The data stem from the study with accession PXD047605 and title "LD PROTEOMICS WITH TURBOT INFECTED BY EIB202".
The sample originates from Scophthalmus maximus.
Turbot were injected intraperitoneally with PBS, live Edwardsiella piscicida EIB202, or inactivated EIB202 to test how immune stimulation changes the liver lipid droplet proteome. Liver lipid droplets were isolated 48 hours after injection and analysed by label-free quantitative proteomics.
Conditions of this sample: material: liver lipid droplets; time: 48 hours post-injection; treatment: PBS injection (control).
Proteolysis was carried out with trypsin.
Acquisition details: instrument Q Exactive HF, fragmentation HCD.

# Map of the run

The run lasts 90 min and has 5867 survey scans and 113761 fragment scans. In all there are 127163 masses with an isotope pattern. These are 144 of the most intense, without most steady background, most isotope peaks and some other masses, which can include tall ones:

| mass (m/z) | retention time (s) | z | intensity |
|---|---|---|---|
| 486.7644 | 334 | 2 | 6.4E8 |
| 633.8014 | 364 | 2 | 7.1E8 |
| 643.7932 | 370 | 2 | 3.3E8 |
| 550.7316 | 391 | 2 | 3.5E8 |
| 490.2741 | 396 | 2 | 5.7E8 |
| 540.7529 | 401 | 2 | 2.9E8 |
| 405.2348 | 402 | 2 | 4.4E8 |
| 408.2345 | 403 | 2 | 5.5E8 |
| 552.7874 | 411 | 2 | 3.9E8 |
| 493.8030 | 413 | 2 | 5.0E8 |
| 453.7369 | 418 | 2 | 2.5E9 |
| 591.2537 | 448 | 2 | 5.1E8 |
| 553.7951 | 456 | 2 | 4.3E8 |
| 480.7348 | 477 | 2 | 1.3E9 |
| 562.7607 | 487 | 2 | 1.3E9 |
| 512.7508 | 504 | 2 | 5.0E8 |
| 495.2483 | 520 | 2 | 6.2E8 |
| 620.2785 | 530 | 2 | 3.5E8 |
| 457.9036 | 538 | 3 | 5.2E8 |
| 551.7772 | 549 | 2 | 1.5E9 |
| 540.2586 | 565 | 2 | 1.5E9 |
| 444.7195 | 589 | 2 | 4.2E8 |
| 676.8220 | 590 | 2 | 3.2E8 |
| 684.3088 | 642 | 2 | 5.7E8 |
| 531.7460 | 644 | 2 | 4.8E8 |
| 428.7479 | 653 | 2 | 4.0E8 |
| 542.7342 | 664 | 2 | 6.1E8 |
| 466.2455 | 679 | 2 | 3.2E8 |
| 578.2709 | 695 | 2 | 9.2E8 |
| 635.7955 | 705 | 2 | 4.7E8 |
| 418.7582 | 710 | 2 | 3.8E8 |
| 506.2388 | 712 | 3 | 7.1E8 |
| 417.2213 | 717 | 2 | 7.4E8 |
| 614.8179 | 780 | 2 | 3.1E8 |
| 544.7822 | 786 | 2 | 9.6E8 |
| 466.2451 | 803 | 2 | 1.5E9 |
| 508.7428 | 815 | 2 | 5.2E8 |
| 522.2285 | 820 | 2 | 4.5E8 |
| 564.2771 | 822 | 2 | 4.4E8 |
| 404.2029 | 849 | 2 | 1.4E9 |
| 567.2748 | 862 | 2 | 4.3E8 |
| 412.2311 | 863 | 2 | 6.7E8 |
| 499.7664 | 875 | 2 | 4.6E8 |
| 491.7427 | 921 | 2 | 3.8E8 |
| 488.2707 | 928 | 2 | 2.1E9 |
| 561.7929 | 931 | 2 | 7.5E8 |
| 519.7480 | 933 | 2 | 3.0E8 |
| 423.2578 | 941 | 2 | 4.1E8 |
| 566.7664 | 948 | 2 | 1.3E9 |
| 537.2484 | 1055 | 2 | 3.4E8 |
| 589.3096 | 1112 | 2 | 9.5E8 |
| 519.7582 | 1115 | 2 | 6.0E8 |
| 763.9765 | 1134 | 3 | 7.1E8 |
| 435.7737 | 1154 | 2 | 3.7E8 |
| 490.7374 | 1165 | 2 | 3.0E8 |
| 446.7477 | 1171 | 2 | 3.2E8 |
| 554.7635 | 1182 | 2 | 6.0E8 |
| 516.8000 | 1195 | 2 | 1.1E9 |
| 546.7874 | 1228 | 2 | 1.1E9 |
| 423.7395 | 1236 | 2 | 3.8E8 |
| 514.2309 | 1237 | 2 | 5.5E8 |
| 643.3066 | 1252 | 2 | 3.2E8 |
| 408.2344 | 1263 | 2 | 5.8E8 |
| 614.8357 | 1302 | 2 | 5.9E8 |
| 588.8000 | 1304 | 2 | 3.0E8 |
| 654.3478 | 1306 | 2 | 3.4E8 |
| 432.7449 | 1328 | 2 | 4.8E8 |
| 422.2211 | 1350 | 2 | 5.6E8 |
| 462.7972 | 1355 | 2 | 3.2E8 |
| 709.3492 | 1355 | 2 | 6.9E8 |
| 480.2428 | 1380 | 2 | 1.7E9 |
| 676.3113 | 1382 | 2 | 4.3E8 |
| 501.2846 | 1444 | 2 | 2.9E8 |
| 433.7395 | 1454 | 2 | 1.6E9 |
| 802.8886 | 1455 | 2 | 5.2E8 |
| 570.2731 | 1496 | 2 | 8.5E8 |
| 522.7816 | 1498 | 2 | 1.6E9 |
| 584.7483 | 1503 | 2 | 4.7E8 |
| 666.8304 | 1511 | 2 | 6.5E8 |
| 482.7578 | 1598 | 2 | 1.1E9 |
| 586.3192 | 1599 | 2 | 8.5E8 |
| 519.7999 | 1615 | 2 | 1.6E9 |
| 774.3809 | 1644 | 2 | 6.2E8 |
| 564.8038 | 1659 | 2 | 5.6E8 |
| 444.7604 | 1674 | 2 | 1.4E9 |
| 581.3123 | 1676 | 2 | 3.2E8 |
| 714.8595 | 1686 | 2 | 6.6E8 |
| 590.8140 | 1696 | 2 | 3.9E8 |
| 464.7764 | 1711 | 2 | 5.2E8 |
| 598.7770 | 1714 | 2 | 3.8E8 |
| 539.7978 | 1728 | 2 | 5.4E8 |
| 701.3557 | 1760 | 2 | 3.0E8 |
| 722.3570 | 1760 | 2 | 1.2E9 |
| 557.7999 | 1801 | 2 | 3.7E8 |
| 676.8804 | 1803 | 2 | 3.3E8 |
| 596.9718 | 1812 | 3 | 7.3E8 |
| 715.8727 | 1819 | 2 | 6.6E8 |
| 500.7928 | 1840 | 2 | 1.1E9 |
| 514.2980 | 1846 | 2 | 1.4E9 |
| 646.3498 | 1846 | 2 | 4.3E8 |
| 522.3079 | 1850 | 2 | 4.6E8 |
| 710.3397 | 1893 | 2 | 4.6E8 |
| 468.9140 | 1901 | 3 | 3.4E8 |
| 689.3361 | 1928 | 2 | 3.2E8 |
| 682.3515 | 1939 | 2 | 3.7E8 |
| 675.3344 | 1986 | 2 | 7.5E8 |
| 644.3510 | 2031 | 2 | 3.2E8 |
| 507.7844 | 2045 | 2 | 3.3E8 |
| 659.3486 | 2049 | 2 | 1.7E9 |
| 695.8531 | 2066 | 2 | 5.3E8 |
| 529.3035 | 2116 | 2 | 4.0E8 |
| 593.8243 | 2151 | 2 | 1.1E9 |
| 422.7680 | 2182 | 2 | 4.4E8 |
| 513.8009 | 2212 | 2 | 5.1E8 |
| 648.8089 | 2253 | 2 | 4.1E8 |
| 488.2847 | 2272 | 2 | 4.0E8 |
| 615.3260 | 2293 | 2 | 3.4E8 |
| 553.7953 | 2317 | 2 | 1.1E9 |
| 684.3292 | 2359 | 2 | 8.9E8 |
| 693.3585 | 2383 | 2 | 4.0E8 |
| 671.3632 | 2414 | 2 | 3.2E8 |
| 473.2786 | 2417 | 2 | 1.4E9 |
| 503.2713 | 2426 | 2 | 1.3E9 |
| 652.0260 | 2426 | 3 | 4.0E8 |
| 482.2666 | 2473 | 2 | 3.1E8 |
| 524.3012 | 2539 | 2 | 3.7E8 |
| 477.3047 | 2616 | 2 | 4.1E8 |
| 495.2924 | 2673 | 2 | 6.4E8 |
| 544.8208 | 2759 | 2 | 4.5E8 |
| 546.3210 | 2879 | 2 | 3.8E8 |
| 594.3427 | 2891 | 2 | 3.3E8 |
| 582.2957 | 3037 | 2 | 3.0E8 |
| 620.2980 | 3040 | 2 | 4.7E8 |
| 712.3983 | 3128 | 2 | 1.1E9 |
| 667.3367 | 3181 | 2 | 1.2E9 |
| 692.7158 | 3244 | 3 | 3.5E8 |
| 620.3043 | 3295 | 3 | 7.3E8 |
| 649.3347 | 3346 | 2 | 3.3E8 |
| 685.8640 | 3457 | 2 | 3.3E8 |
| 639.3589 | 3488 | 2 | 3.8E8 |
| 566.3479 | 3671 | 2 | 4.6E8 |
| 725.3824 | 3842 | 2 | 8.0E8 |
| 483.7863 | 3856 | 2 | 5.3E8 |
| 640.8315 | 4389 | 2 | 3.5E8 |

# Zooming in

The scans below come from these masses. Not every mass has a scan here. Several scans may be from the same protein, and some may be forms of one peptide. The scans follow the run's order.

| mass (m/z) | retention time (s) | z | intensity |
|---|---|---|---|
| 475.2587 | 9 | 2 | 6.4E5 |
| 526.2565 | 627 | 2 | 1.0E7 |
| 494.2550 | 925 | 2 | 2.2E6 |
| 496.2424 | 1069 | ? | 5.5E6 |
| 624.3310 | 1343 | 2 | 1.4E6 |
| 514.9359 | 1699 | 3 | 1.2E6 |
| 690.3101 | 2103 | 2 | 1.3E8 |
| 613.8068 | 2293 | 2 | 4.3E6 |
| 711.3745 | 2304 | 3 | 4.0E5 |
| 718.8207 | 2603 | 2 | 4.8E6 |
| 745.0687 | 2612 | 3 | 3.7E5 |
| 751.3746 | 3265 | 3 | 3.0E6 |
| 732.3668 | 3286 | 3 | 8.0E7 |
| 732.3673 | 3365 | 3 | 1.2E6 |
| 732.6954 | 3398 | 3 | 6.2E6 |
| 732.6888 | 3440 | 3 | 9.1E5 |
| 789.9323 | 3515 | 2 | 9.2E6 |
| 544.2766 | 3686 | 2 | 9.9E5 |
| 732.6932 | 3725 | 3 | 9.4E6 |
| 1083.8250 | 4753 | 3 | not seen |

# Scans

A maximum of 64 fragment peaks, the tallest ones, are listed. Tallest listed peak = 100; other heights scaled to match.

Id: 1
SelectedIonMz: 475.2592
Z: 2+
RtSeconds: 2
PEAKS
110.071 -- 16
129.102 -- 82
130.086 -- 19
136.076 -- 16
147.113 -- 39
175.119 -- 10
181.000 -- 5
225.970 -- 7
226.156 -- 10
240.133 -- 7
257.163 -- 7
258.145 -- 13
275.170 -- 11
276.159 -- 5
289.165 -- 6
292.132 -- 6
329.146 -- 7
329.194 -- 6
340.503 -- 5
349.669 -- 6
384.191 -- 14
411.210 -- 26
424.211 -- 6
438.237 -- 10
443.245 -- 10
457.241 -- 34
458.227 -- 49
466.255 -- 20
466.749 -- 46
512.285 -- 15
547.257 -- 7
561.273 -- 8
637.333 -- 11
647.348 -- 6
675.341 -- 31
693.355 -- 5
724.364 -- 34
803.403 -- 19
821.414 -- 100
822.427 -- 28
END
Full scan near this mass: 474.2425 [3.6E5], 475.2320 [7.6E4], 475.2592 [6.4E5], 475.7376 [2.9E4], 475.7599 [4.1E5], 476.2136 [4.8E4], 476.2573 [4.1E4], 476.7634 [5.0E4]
Proposed peptides:
1) KPSGAAYQK [high]
Identified fragments:
- 147.113: y1
- 275.170: y2
- 438.237: y3
- 637.333: y6
- 724.364: y7
- 821.414: y8
- 411.210: y8^2+
- 226.156: b2
- 512.285: b6
- 675.341: b7
- 803.403: b8
- 129.102: y1-H2O
- 130.086: y1-NH3
- 257.163: y2-H2O
- 258.145: y2-NH3
- 424.211: b5-NH3
- 647.348: a7
- 466.255: p-H2O^2+
- 466.749: p-NH3^2+
- 384.191: int PSGAA
- 136.076: Y immonium

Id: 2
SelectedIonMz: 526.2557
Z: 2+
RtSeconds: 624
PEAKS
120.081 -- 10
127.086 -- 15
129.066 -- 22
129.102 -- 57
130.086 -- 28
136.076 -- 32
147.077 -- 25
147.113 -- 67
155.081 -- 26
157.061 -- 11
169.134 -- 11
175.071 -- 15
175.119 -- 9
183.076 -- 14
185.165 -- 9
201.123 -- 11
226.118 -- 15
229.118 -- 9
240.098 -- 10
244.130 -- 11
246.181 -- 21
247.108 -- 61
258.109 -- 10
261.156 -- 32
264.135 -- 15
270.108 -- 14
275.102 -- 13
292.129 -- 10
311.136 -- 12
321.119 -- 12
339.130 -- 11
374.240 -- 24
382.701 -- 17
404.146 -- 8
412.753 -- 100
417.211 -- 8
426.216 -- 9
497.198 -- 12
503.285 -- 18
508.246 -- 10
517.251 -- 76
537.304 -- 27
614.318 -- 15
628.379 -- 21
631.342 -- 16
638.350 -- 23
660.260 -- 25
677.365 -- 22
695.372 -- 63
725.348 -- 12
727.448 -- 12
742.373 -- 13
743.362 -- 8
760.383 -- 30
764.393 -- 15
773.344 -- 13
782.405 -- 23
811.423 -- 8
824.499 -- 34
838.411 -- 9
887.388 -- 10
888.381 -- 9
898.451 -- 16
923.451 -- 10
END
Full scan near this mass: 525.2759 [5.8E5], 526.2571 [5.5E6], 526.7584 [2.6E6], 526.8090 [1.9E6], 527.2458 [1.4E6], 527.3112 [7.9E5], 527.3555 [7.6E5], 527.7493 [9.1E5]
Proposed peptides:
1) [Gln->pyro-Glu]-QASSGTYQVK [high]
Identified fragments:
- 147.113: y1
- 246.181: y2
- 374.240: y3
- 537.304: y4
- 638.350: y5
- 695.372: y6
- 782.405: y7
- 183.076: b2
- 270.108: b3
- 129.102: y1-H2O
- 130.086: y1-NH3
- 677.365: y6-H2O
- 764.393: y7-H2O
- 382.701: y7-H2O^2+
- 426.216: y8-H2O^2+
- 923.451: y9-NH3
- 339.130: b4-H2O
- 497.198: b6-H2O
- 660.260: b7-H2O
- 887.388: b9-H2O
- 888.381: b9-NH3
- 155.081: a2
- 517.251: p-H2O^2+
- 147.077: int SS-CO
- 157.061: int SS-H2O
- 175.071: int SS
- 264.135: int YQ-CO
- 292.129: int YQ
- 136.076: Y immonium

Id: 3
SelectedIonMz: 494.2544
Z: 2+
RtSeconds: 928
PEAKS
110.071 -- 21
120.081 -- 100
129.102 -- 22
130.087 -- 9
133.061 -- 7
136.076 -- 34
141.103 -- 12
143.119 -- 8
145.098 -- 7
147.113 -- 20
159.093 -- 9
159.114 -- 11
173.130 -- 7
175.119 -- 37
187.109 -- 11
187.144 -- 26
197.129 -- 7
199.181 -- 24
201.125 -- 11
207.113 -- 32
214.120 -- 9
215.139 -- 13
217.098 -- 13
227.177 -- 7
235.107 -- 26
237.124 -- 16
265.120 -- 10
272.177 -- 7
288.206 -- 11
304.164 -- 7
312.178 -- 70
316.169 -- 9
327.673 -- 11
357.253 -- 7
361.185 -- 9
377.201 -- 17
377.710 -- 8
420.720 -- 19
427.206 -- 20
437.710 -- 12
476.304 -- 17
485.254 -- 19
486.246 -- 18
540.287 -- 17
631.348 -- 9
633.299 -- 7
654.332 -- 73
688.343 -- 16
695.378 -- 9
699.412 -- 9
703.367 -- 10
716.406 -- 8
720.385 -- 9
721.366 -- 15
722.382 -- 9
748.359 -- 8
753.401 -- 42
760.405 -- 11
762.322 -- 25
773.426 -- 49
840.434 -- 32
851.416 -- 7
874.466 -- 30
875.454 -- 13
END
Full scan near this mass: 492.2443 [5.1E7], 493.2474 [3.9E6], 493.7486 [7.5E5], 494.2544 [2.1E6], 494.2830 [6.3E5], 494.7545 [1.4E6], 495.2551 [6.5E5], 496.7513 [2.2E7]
Proposed peptides:
1) FSVNIDHR [high]
Identified fragments:
- 175.119: y1
- 312.178: y2
- 427.206: y3
- 540.287: y4
- 654.332: y5
- 327.673: y5^2+
- 753.401: y6
- 377.201: y6^2+
- 840.434: y7
- 420.720: y7^2+
- 235.107: b2
- 217.098: b2-H2O
- 316.169: b3-H2O
- 207.113: a2
- 485.254: p-H2O^2+
- 159.114: int SV-CO
- 187.109: int SV
- 214.120: int VN
- 110.071: H immonium
- 120.081: F immonium

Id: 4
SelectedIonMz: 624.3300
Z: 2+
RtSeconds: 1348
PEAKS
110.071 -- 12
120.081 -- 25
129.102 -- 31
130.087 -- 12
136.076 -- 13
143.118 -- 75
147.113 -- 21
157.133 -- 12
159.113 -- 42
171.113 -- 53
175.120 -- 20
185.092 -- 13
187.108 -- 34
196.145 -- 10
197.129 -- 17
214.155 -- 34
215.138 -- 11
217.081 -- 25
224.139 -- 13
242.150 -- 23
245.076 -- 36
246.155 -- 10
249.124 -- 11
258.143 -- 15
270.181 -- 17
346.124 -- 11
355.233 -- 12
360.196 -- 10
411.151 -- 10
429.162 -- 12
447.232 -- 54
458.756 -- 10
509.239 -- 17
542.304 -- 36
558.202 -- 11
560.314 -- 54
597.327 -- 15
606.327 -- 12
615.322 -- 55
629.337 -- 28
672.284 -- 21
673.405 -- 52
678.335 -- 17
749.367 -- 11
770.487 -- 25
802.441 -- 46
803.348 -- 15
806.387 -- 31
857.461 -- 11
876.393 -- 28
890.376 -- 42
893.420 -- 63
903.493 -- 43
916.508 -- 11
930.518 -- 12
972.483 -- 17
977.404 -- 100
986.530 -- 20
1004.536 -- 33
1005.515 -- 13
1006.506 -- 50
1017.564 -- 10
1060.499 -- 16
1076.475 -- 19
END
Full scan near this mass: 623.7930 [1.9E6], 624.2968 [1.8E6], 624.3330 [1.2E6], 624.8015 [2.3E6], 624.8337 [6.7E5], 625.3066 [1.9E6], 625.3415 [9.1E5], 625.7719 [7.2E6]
Proposed peptides:
1) QLLM[Oxidation]IM[Oxidation]HTTK [very low]
Identified fragments:
- 147.113: y1
- 893.420: y7
- 1006.506: y8
- 242.150: b2
- 355.233: b3
- 129.102: y1-H2O
- 130.087: y1-NH3
- 876.393: y7-NH3
- 224.139: b2-H2O
- 214.155: a2
- 615.322: p-H2O^2+
- 110.071: H immonium

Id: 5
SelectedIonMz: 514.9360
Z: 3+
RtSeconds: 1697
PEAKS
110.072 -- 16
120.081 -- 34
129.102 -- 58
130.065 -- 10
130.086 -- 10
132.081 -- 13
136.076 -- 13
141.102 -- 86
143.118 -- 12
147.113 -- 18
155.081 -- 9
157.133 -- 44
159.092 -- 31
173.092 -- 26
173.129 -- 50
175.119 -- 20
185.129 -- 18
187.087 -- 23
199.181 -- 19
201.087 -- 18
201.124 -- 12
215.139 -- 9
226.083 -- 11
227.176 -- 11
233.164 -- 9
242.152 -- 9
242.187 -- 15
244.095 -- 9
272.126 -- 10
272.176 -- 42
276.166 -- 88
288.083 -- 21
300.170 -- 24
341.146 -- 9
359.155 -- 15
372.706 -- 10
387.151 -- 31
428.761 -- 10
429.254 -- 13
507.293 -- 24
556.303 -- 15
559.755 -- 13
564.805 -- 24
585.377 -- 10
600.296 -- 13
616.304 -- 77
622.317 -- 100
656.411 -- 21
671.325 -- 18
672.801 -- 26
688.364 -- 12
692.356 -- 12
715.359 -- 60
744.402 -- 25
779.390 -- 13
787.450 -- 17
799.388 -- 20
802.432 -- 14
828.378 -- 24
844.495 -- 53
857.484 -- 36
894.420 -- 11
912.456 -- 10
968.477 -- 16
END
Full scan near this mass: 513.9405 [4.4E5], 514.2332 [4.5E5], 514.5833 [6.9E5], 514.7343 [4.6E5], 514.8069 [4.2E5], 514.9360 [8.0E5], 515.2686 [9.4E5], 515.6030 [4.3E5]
Proposed peptides:
1) LWDDGVIKPQDTR [high]
Identified fragments:
- 175.119: y1
- 276.166: y2
- 616.304: y5
- 744.402: y6
- 372.706: y6^2+
- 857.484: y7
- 507.293: y9^2+
- 564.805: y10^2+
- 622.317: y11^2+
- 715.359: y12^2+
- 300.170: b2
- 272.176: a2
- 272.126: int DGV
- 288.083: int DDG
- 341.146: int PQD
- 387.151: int DDGV
- 159.092: W immonium

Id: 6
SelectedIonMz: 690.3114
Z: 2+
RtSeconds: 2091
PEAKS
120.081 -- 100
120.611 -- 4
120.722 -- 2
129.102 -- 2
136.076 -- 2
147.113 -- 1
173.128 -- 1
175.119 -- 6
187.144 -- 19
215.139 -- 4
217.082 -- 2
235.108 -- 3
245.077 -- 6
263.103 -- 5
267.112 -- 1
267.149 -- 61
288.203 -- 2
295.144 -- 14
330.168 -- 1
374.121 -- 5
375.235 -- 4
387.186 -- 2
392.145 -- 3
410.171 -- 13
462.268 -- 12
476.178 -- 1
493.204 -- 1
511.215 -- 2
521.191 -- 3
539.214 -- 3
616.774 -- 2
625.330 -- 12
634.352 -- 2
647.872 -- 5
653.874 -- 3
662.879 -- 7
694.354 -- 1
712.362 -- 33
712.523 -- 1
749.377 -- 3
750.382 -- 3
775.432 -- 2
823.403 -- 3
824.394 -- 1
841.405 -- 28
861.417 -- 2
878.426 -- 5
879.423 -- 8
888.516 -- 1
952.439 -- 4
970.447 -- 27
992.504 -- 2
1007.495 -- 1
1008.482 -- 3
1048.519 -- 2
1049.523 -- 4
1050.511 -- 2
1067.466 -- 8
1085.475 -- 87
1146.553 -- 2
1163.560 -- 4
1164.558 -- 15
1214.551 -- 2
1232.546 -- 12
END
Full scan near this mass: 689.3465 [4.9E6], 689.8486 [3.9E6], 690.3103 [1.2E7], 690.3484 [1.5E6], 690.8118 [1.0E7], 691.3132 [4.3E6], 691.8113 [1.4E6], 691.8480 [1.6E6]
Proposed peptides:
1) FFDEESYSSLR [high]
Identified fragments:
- 175.119: y1
- 288.203: y2
- 375.235: y3
- 462.268: y4
- 625.330: y5
- 712.362: y6
- 841.405: y7
- 970.447: y8
- 1085.475: y9
- 1232.546: y10
- 616.774: y10^2+
- 295.144: b2
- 410.171: b3
- 539.214: b4
- 694.354: y6-H2O
- 952.439: y8-H2O
- 1067.466: y9-H2O
- 267.149: a2
- 511.215: a4
- 217.082: int ES
- 235.108: int FD-CO
- 245.077: int DE
- 263.103: int FD
- 374.121: int DEE
- 392.145: int FDE
- 521.191: int FDEE
- 120.081: F immonium
- 136.076: Y immonium
Another precursor seems to contribute: TIDGLEDSLTSAR [z=2] - b2 215.139, b3 330.168, b4 387.186, y6 634.352, y7 749.377, y8 878.426, y11 1163.560

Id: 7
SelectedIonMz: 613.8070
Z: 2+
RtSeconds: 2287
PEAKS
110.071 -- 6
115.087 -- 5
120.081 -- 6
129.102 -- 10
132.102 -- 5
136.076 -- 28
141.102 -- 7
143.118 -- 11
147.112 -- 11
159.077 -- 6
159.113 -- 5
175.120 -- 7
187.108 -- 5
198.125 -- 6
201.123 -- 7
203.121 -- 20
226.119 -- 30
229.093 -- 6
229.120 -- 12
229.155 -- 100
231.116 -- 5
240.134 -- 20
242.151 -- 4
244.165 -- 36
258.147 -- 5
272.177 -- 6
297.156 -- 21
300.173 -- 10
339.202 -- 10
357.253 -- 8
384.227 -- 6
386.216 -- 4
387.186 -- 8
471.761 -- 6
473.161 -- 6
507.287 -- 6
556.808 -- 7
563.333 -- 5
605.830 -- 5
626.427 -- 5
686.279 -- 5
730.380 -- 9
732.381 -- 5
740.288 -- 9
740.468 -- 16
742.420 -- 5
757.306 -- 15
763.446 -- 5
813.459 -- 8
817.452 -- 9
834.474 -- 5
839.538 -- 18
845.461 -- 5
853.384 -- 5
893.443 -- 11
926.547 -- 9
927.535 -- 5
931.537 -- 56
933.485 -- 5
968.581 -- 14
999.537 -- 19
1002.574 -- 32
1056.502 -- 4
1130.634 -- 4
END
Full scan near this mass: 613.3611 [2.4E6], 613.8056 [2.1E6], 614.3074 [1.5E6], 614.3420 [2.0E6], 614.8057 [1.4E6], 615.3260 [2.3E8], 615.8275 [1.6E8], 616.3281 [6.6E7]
Proposed peptides:
1) NNEDVNAIQPL [high]
Identified fragments:
- 132.102: y1
- 229.155: y2
- 229.093: b2
- 473.161: b4
- 686.279: b6
- 757.306: b7
- 339.202: y3-H2O
- 740.288: b7-NH3

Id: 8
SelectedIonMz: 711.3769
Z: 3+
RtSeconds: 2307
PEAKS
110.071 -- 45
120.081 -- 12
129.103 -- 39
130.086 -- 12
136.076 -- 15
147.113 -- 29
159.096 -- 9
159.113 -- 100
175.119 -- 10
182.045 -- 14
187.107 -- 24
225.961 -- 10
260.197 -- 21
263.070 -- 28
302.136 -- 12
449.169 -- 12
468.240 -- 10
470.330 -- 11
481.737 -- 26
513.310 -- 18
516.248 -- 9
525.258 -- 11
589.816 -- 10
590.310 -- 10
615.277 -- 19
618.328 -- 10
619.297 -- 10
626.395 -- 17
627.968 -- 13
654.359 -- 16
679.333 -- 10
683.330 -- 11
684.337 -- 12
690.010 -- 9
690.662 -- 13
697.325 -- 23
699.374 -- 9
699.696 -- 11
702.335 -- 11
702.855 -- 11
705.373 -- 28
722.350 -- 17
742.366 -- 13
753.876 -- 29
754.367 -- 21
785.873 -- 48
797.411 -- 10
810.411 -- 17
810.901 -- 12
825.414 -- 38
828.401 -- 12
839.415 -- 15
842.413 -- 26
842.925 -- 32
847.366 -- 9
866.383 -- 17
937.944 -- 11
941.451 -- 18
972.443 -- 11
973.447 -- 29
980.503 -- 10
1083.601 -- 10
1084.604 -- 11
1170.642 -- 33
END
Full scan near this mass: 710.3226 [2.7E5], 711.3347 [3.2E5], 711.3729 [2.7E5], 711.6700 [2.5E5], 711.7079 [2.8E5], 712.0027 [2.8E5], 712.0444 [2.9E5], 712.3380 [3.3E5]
Proposed peptides:
1) RAEEEPLHSSEQLLGLAPR [fairly high]
Identified fragments:
- 175.119: y1
- 513.310: y5
- 626.395: y6
- 1083.601: y10
- 1170.642: y11
- 654.359: y12^2+
- 615.277: b5
- 825.414: b7
- 481.737: b8^2+
- 525.258: b9^2+
- 697.325: b12^2+
- 753.876: b13^2+
- 810.411: b14^2+
- 516.248: b9-H2O^2+
- 705.373: p-H2O^3+
- 110.071: H immonium
- 1084.604: y10 iso1

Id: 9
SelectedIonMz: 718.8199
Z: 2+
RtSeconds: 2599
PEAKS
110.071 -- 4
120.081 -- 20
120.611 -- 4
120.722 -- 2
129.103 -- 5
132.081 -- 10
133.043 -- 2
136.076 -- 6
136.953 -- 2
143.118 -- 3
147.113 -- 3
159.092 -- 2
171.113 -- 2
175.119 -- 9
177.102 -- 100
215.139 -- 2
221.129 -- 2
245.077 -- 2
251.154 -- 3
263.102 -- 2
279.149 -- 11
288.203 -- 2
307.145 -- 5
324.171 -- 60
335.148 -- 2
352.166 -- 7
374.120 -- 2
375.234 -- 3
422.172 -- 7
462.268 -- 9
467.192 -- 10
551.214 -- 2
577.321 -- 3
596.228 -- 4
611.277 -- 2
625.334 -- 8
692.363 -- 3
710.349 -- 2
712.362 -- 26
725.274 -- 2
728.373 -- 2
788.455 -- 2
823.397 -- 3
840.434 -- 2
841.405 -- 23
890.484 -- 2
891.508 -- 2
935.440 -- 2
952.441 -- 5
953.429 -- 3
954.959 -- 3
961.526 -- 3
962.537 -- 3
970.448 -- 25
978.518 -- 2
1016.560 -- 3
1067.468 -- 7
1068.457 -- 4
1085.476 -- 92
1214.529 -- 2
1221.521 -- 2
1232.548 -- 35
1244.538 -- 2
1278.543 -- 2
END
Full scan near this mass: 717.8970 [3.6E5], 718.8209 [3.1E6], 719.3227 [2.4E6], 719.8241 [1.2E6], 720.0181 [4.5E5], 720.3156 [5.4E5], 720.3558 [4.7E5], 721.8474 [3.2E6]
Against scan 6, the neutral mass is about 57.02 Da heavier. Shared peaks include scan 6's y3, y4, y5, y6, y7, y8, y9 and y10. Shifted by that mass: that scan's b2 to 352.166, b3 to 467.192.
Proposed peptides:
1) [Carbamidomethyl]-FFDEESYSSLR [medium]
Identified fragments:
- 175.119: y1
- 288.203: y2
- 375.234: y3
- 462.268: y4
- 625.334: y5
- 712.362: y6
- 841.405: y7
- 970.448: y8
- 1085.476: y9
- 1232.548: y10
- 352.166: b2
- 467.192: b3
- 725.274: b5
- 823.397: y7-H2O
- 952.441: y8-H2O
- 953.429: y8-NH3
- 1067.468: y9-H2O
- 1068.457: y9-NH3
- 1214.529: y10-H2O
- 177.102: a1
- 324.171: a2
- 245.077: int DE
- 263.102: int FD
- 374.120: int DEE
- 120.081: F immonium
- 136.076: Y immonium

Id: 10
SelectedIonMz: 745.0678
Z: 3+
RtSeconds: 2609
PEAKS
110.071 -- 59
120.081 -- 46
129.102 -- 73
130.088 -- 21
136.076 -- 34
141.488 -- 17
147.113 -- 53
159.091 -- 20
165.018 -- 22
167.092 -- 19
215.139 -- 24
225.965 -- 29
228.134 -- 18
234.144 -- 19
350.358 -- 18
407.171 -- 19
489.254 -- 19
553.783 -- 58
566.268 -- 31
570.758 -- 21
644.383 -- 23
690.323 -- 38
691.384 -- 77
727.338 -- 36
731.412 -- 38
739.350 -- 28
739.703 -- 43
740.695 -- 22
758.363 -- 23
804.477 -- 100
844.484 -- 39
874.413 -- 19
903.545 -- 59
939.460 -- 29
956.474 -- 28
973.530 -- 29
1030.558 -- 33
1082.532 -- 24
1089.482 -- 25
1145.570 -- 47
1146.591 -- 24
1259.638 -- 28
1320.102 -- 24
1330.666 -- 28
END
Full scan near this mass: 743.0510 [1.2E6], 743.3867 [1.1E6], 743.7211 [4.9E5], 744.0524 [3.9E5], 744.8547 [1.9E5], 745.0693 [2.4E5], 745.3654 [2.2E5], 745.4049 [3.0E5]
Proposed peptides:
1) IHGNLVGIVANN[Deamidated]GELSNQAALK [fairly high]
2) IHGNLVGIVAN[Deamidated]NGELSNQAALK [very low]
These differ only in where the modification sits.
Identified fragments for the first candidate:
- 147.113: y1
- 644.383: y6
- 731.412: y7
- 844.484: y8
- 973.530: y9
- 1030.558: y10
- 1145.570: y11
- 1259.638: y12
- 1330.666: y13
- 691.384: b7
- 804.477: b8
- 903.545: b9
- 129.102: y1-H2O
- 130.088: y1-NH3
- 228.134: int NL
- 110.071: H immonium

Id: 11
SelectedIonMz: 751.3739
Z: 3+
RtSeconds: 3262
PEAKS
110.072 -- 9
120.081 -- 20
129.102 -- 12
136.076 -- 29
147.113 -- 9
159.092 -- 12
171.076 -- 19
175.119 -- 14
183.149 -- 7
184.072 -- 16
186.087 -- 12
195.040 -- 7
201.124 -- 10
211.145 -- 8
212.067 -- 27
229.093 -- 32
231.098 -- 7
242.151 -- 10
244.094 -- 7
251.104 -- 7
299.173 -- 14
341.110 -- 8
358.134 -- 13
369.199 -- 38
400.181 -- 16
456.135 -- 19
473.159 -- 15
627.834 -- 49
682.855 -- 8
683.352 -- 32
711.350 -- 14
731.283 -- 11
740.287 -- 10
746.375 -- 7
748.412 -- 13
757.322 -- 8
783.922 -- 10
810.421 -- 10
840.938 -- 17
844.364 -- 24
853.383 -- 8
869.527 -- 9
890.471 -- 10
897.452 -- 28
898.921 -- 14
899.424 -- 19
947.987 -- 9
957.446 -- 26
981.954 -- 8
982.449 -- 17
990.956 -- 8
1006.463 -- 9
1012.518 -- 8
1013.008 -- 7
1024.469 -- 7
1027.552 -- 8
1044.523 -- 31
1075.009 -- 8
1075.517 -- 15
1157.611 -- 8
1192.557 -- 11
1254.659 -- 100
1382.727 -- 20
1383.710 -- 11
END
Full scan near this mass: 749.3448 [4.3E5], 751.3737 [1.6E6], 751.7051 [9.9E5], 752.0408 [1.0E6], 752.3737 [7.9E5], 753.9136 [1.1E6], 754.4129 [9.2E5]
Relative to scan 7, this peptide measures about 1025.50 Da heavier. The peaks in common include that scan's b2, b4 and b7. Shifted by that mass: that scan's y1 to 1157.611 (y9 here), y2 to 1254.659 (y10 here).
Proposed peptides:
1) NNEDVNAIQPLFSVNIDH[Carbamidomethyl]R [fairly high]
Identified fragments:
- 175.119: y1
- 369.199: y2
- 711.350: y5
- 810.421: y6
- 897.452: y7
- 1044.523: y8
- 1157.611: y9
- 1254.659: y10
- 627.834: y10^2+
- 1382.727: y11
- 748.412: y12^2+
- 783.922: y13^2+
- 840.938: y14^2+
- 890.471: y15^2+
- 947.987: y16^2+
- 1012.518: y17^2+
- 229.093: b2
- 358.134: b3
- 473.159: b4
- 757.322: b7
- 682.855: y11-H2O^2+
- 683.352: y11-NH3^2+
- 212.067: b2-NH3
- 341.110: b3-NH3
- 456.135: b4-NH3
- 740.287: b7-NH3
- 853.383: b8-NH3
- 183.149: int PL-CO
- 186.087: int NA
- 211.145: int PL
- 242.151: int IQ
- 244.094: int NE
- 299.173: int NAI
- 400.181: int DVNA
- 110.072: H immonium
- 120.081: F immonium

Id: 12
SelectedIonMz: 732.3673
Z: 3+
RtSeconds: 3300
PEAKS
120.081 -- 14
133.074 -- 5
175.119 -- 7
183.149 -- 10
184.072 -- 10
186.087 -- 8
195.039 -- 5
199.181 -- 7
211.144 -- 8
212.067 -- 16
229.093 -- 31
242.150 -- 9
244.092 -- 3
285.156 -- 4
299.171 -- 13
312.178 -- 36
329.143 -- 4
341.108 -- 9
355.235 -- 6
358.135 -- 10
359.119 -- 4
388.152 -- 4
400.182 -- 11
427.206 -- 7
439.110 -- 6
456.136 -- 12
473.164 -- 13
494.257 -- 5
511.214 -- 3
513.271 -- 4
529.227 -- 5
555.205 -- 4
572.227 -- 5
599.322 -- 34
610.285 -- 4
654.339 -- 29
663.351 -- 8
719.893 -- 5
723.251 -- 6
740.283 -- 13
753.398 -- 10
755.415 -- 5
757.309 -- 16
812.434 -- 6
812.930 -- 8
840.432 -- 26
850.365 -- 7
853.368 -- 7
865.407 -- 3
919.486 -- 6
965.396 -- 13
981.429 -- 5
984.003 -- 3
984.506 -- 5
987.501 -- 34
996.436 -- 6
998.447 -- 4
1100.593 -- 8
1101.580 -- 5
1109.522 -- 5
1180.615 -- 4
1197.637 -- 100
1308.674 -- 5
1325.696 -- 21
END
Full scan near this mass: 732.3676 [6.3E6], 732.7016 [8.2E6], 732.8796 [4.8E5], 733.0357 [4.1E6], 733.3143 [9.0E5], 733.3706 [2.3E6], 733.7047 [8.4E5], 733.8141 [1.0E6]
Compared with scan 11, this peptide measures about 57.02 Da lighter. Shared peaks include that scan's b2, b3, b4, b7 and y1. Shifted by that mass: that scan's y2 to 312.178, y5 to 654.339, y6 to 753.398, y7 to 840.432, y8 to 987.501.
Proposed peptides:
1) NNEDVNAIQPLFSVNIDHR [high]
Identified fragments:
- 175.119: y1
- 312.178: y2
- 427.206: y3
- 654.339: y5
- 753.398: y6
- 840.432: y7
- 987.501: y8
- 494.257: y8^2+
- 1100.593: y9
- 1197.637: y10
- 599.322: y10^2+
- 1325.696: y11
- 663.351: y11^2+
- 719.893: y12^2+
- 755.415: y13^2+
- 812.434: y14^2+
- 919.486: y16^2+
- 984.003: y17^2+
- 229.093: b2
- 358.135: b3
- 473.164: b4
- 572.227: b5
- 757.309: b7
- 998.447: b9
- 1180.615: y10-NH3
- 1308.674: y11-NH3
- 212.067: b2-NH3
- 341.108: b3-NH3
- 456.136: b4-NH3
- 555.205: b5-NH3
- 740.283: b7-NH3
- 853.368: b8-NH3
- 981.429: b9-NH3
- 183.149: int PL-CO
- 186.087: int NA
- 211.144: int PL
- 242.150: int IQ
- 244.092: int NE
- 285.156: int VNA
- 299.171: int NAI
- 329.143: int DVN
- 359.119: int NED
- 400.182: int DVNA
- 120.081: F immonium
- 812.930: y14^2+ iso1
- 984.506: y17^2+ iso1

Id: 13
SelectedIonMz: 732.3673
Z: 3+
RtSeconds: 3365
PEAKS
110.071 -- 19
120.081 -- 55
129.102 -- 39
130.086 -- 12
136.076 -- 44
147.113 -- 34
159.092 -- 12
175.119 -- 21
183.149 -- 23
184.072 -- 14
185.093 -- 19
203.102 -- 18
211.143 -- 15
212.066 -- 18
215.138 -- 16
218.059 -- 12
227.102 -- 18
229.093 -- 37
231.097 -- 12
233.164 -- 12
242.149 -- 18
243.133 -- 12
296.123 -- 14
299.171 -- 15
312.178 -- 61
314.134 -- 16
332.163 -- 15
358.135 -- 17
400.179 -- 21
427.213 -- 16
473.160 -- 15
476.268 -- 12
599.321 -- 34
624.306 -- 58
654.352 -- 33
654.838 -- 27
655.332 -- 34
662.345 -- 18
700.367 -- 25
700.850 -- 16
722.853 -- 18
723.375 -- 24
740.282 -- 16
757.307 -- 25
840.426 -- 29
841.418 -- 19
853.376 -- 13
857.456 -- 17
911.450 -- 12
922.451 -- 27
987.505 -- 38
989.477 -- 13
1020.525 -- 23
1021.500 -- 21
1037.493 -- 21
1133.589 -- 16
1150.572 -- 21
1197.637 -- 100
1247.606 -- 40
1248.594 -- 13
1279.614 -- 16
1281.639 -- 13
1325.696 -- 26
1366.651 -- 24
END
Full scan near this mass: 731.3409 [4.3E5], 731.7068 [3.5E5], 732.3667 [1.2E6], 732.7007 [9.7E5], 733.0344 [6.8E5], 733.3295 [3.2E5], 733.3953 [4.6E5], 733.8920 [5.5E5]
Same precursor as scan 12. Shared peaks include scan 12's y1, y2, y3, y7, y8, y10, y10^2+ and y11.
Proposed peptides:
1) NNEDVNAIQPLFSVNIDHR [high]
Identified fragments:
- 175.119: y1
- 312.178: y2
- 427.213: y3
- 840.426: y7
- 987.505: y8
- 1197.637: y10
- 599.321: y10^2+
- 1325.696: y11
- 229.093: b2
- 358.135: b3
- 473.160: b4
- 757.307: b7
- 654.352: y11-H2O^2+
- 654.838: y11-NH3^2+
- 212.066: b2-NH3
- 740.282: b7-NH3
- 853.376: b8-NH3
- 299.171: int NAI
- 110.071: H immonium
- 120.081: F immonium

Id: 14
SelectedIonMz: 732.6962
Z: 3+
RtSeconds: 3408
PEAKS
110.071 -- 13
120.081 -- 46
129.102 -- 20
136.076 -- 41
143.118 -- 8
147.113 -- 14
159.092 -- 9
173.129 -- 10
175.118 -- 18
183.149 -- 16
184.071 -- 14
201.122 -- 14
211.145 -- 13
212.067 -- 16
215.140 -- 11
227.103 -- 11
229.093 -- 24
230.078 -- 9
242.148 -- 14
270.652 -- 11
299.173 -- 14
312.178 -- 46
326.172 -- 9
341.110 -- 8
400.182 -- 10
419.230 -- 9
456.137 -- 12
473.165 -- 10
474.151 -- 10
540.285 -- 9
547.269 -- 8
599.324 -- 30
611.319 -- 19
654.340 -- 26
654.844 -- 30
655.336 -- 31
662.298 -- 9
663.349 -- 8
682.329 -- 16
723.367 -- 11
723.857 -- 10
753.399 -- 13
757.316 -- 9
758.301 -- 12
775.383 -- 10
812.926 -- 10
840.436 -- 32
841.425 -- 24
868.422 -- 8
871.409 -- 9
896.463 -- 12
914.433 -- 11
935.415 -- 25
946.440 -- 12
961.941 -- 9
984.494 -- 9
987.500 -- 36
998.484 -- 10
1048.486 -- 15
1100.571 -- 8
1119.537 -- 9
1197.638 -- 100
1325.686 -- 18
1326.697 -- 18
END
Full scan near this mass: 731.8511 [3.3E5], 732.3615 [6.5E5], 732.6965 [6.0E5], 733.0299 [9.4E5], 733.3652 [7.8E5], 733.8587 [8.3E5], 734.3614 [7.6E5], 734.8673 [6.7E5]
Compared with scan 12, this peptide measures about 0.99 Da heavier. Shared peaks include that scan's y6, y7, y8, y9, y10, y10^2+, y11 and y11^2+. Moved by the same mass, divided by the ion's charge: scan 12's b7 to 758.301, y14^2+ to 812.926, y17^2+ to 984.494.
Proposed peptides:
1) NNEDVN[Deamidated]AIQPLFSVNIDHR [fairly high]
Identified fragments:
- 175.118: y1
- 312.178: y2
- 540.285: y4
- 270.652: y4^2+
- 654.340: y5
- 753.399: y6
- 840.436: y7
- 987.500: y8
- 1100.571: y9
- 1197.638: y10
- 599.324: y10^2+
- 1325.686: y11
- 663.349: y11^2+
- 812.926: y14^2+
- 984.494: y17^2+
- 229.093: b2
- 473.165: b4
- 758.301: b7
- 654.844: y11-NH3^2+
- 212.067: b2-NH3
- 341.110: b3-NH3
- 456.137: b4-NH3
- 183.149: int PL-CO
- 211.145: int PL
- 242.148: int IQ
- 110.071: H immonium
- 120.081: F immonium
- 1326.697: y11 iso1

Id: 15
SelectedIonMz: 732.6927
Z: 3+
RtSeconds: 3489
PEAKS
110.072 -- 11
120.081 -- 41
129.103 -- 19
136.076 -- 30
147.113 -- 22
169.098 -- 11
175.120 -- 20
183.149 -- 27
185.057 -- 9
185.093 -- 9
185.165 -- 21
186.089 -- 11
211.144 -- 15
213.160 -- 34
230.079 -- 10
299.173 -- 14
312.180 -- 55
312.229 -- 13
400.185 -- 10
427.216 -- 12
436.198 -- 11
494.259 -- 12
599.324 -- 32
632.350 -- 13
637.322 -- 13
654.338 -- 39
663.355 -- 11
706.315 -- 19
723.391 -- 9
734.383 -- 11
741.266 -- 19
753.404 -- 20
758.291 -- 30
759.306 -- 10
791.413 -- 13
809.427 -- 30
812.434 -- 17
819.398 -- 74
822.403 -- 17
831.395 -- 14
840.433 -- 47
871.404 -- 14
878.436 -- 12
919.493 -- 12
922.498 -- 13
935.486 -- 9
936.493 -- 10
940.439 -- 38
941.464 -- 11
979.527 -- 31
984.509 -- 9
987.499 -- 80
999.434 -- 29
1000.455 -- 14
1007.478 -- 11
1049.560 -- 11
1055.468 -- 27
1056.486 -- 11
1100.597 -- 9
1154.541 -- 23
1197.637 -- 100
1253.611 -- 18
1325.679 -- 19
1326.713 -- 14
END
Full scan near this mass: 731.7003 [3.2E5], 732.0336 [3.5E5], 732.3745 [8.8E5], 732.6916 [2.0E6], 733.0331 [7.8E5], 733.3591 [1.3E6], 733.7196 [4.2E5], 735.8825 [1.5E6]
The same precursor as scan 14. A modification may sit on another residue here, which would move the fragments between the two sites. Shared peaks include scan 14's y5, y6, y7, y8, y10, y10^2+, y11 and y11^2+.
Proposed peptides:
1) NN[Deamidated]EDVNAIQPLFSVNIDHR [low]
2) N[Deamidated]NEDVNAIQPLFSVNIDHR [very low]
These differ only in where the modification sits.
Identified fragments for the first candidate:
- 175.120: y1
- 312.180: y2
- 654.338: y5
- 753.404: y6
- 840.433: y7
- 987.499: y8
- 494.259: y8^2+
- 1100.597: y9
- 1197.637: y10
- 599.324: y10^2+
- 1325.679: y11
- 663.355: y11^2+
- 812.434: y14^2+
- 919.493: y16^2+
- 230.079: b2
- 758.291: b7
- 999.434: b9
- 741.266: b7-NH3
- 183.149: int PL-CO
- 186.089: int NA
- 211.144: int PL
- 299.173: int NAI
- 400.185: int DVNA
- 110.072: H immonium
- 120.081: F immonium

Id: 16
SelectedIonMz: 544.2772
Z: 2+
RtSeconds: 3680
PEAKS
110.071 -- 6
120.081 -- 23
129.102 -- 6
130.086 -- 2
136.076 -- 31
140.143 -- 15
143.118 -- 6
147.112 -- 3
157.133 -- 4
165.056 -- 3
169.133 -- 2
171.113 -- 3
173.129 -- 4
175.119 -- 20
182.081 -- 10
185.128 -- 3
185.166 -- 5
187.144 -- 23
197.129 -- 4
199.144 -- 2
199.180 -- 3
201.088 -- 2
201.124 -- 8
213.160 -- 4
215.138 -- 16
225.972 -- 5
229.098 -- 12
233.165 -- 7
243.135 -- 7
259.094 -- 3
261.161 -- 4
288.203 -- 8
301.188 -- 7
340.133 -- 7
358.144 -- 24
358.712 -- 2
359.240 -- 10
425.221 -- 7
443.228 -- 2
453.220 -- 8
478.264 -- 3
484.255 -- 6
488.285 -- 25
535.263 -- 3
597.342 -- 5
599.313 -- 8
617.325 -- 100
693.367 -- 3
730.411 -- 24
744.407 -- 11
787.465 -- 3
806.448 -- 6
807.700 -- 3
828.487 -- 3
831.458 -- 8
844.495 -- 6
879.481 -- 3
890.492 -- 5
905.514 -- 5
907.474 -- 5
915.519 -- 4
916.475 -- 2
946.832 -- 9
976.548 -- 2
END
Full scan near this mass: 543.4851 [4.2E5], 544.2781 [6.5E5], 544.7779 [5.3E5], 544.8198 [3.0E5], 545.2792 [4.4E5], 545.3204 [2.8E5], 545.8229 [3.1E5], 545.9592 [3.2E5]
Proposed peptides: none found

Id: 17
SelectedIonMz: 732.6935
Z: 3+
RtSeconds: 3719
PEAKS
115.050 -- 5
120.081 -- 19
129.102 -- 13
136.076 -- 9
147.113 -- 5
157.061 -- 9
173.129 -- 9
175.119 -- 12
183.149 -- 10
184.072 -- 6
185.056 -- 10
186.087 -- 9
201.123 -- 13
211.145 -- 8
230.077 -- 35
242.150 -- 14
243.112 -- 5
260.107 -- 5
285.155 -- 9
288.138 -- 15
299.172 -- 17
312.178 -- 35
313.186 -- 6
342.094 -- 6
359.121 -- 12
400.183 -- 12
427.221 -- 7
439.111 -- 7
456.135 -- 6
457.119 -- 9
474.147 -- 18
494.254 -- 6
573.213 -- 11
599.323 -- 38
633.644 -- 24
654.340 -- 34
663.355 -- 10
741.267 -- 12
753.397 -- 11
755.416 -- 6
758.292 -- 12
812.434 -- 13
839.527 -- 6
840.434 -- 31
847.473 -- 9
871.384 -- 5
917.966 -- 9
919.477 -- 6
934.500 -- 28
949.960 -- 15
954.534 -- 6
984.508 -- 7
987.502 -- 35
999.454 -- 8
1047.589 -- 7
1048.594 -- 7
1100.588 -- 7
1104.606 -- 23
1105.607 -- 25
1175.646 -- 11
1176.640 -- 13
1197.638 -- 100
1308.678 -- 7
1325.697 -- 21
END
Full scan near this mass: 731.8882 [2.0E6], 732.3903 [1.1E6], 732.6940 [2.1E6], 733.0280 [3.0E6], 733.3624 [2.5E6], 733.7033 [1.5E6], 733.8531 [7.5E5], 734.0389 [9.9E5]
Same precursor as scan 14, but 5 min later. A modification may sit on another residue here, which would move the fragments between the two sites. The peaks in common include that scan's y6, y7, y8, y9, y10, y10^2+, y11 and y11^2+.
Proposed peptides:
1) NN[Deamidated]EDVNAIQPLFSVNIDHR [medium]
2) N[Deamidated]NEDVNAIQPLFSVNIDHR [very low]
These differ only in where the modification sits.
Identified fragments for the first candidate:
- 175.119: y1
- 312.178: y2
- 753.397: y6
- 840.434: y7
- 987.502: y8
- 494.254: y8^2+
- 1100.588: y9
- 1197.638: y10
- 599.323: y10^2+
- 1325.697: y11
- 663.355: y11^2+
- 755.416: y13^2+
- 812.434: y14^2+
- 919.477: y16^2+
- 230.077: b2
- 359.121: b3
- 474.147: b4
- 573.213: b5
- 758.292: b7
- 871.384: b8
- 1308.678: y11-NH3
- 342.094: b3-NH3
- 456.135: b4-H2O
- 457.119: b4-NH3
- 741.267: b7-NH3
- 183.149: int PL-CO
- 186.087: int NA
- 211.145: int PL
- 242.150: int IQ
- 285.155: int VNA
- 299.172: int NAI
- 313.186: int AIQ
- 400.183: int DVNA
- 120.081: F immonium

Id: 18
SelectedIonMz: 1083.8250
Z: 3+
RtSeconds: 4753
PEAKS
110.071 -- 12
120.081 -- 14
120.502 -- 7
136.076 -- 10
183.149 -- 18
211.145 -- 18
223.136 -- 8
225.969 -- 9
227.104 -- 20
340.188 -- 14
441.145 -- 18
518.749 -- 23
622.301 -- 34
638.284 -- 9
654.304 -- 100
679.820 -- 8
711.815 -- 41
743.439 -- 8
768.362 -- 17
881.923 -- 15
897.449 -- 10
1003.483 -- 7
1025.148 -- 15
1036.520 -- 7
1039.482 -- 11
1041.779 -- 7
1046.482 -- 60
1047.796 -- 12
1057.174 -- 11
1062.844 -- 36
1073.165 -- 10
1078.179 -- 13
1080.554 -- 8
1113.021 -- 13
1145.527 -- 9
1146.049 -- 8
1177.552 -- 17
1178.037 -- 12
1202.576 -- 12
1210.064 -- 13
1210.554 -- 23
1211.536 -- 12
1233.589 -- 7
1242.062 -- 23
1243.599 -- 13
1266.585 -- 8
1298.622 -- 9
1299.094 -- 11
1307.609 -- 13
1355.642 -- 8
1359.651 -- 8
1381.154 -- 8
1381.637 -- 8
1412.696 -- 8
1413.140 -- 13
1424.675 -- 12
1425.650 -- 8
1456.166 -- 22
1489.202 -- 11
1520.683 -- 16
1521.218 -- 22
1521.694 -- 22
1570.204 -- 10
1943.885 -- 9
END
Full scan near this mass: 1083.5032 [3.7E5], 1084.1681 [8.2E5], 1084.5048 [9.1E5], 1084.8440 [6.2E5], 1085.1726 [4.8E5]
Proposed peptides: unknown

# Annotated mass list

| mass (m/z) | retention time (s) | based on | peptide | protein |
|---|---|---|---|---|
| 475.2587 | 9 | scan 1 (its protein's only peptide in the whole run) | KPSGAAYQK | sdc2 (rests on one peptide) |
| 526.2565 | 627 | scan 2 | [Gln->pyro-Glu]-QASSGTYQVK | Uncharacterized protein (A0A6A4SWR1) |
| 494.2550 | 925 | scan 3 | FSVNIDHR | Uncharacterized protein (A0A6A4SWR1) |
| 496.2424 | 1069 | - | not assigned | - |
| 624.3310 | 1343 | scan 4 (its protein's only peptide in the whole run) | QLLM[Oxidation]IM[Oxidation]HTTK (only a guess) | non-specific serine/threonine protein kinase (A0A2U9CAK0), if the peptide is right (rests on one peptide) |
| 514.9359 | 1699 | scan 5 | LWDDGVIKPQDTR | si:ch211-198n5.11 |
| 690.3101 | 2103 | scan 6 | FFDEESYSSLR | Uncharacterized protein (A0A6A4SWR1) |
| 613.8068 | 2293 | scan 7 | NNEDVNAIQPL | Uncharacterized protein (A0A6A4SWR1) |
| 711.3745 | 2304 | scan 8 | RAEEEPLHSSEQLLGLAPR | si:ch211-198n5.11 |
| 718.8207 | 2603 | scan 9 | [Carbamidomethyl]-FFDEESYSSLR (uncertain) | Uncharacterized protein (A0A6A4SWR1), if the peptide is right |
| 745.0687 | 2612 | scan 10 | IHGNLVGIVANN[Deamidated]GELSNQAALK (site uncertain) | si:ch211-198n5.11 |
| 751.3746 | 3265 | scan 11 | NNEDVNAIQPLFSVNIDH[Carbamidomethyl]R | Uncharacterized protein (A0A6A4SWR1) |
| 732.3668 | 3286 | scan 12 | NNEDVNAIQPLFSVNIDHR | Uncharacterized protein (A0A6A4SWR1) |
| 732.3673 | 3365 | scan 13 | NNEDVNAIQPLFSVNIDHR | Uncharacterized protein (A0A6A4SWR1) |
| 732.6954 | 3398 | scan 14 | NNEDVN[Deamidated]AIQPLFSVNIDHR | Uncharacterized protein (A0A6A4SWR1) |
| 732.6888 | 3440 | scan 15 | NN[Deamidated]EDVNAIQPLFSVNIDHR (site uncertain) | Uncharacterized protein (A0A6A4SWR1) |
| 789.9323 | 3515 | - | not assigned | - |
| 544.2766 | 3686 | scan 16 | not assigned | - |
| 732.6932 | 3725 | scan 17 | NN[Deamidated]EDVNAIQPLFSVNIDHR (site uncertain) | Uncharacterized protein (A0A6A4SWR1) |
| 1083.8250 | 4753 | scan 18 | not assigned | - |

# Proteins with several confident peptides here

- Scans 2, 3, 6, 7, 11, 12, 13, 14, 15 and 17: 5 peptides of Uncharacterized protein (F2P81_011622, A0A6A4SWR1). These scans cover residues 838-858 and 863-881 of its 915 residues. Scan 9 may belong here too.
- Scans 5, 8 and 10: 3 peptides of methylcrotonoyl-CoA carboxylase (si:ch211-198n5.11, A0A8D3BAF9). These scans cover residues 374-392, 431-452 and 577-589 of its 618 residues.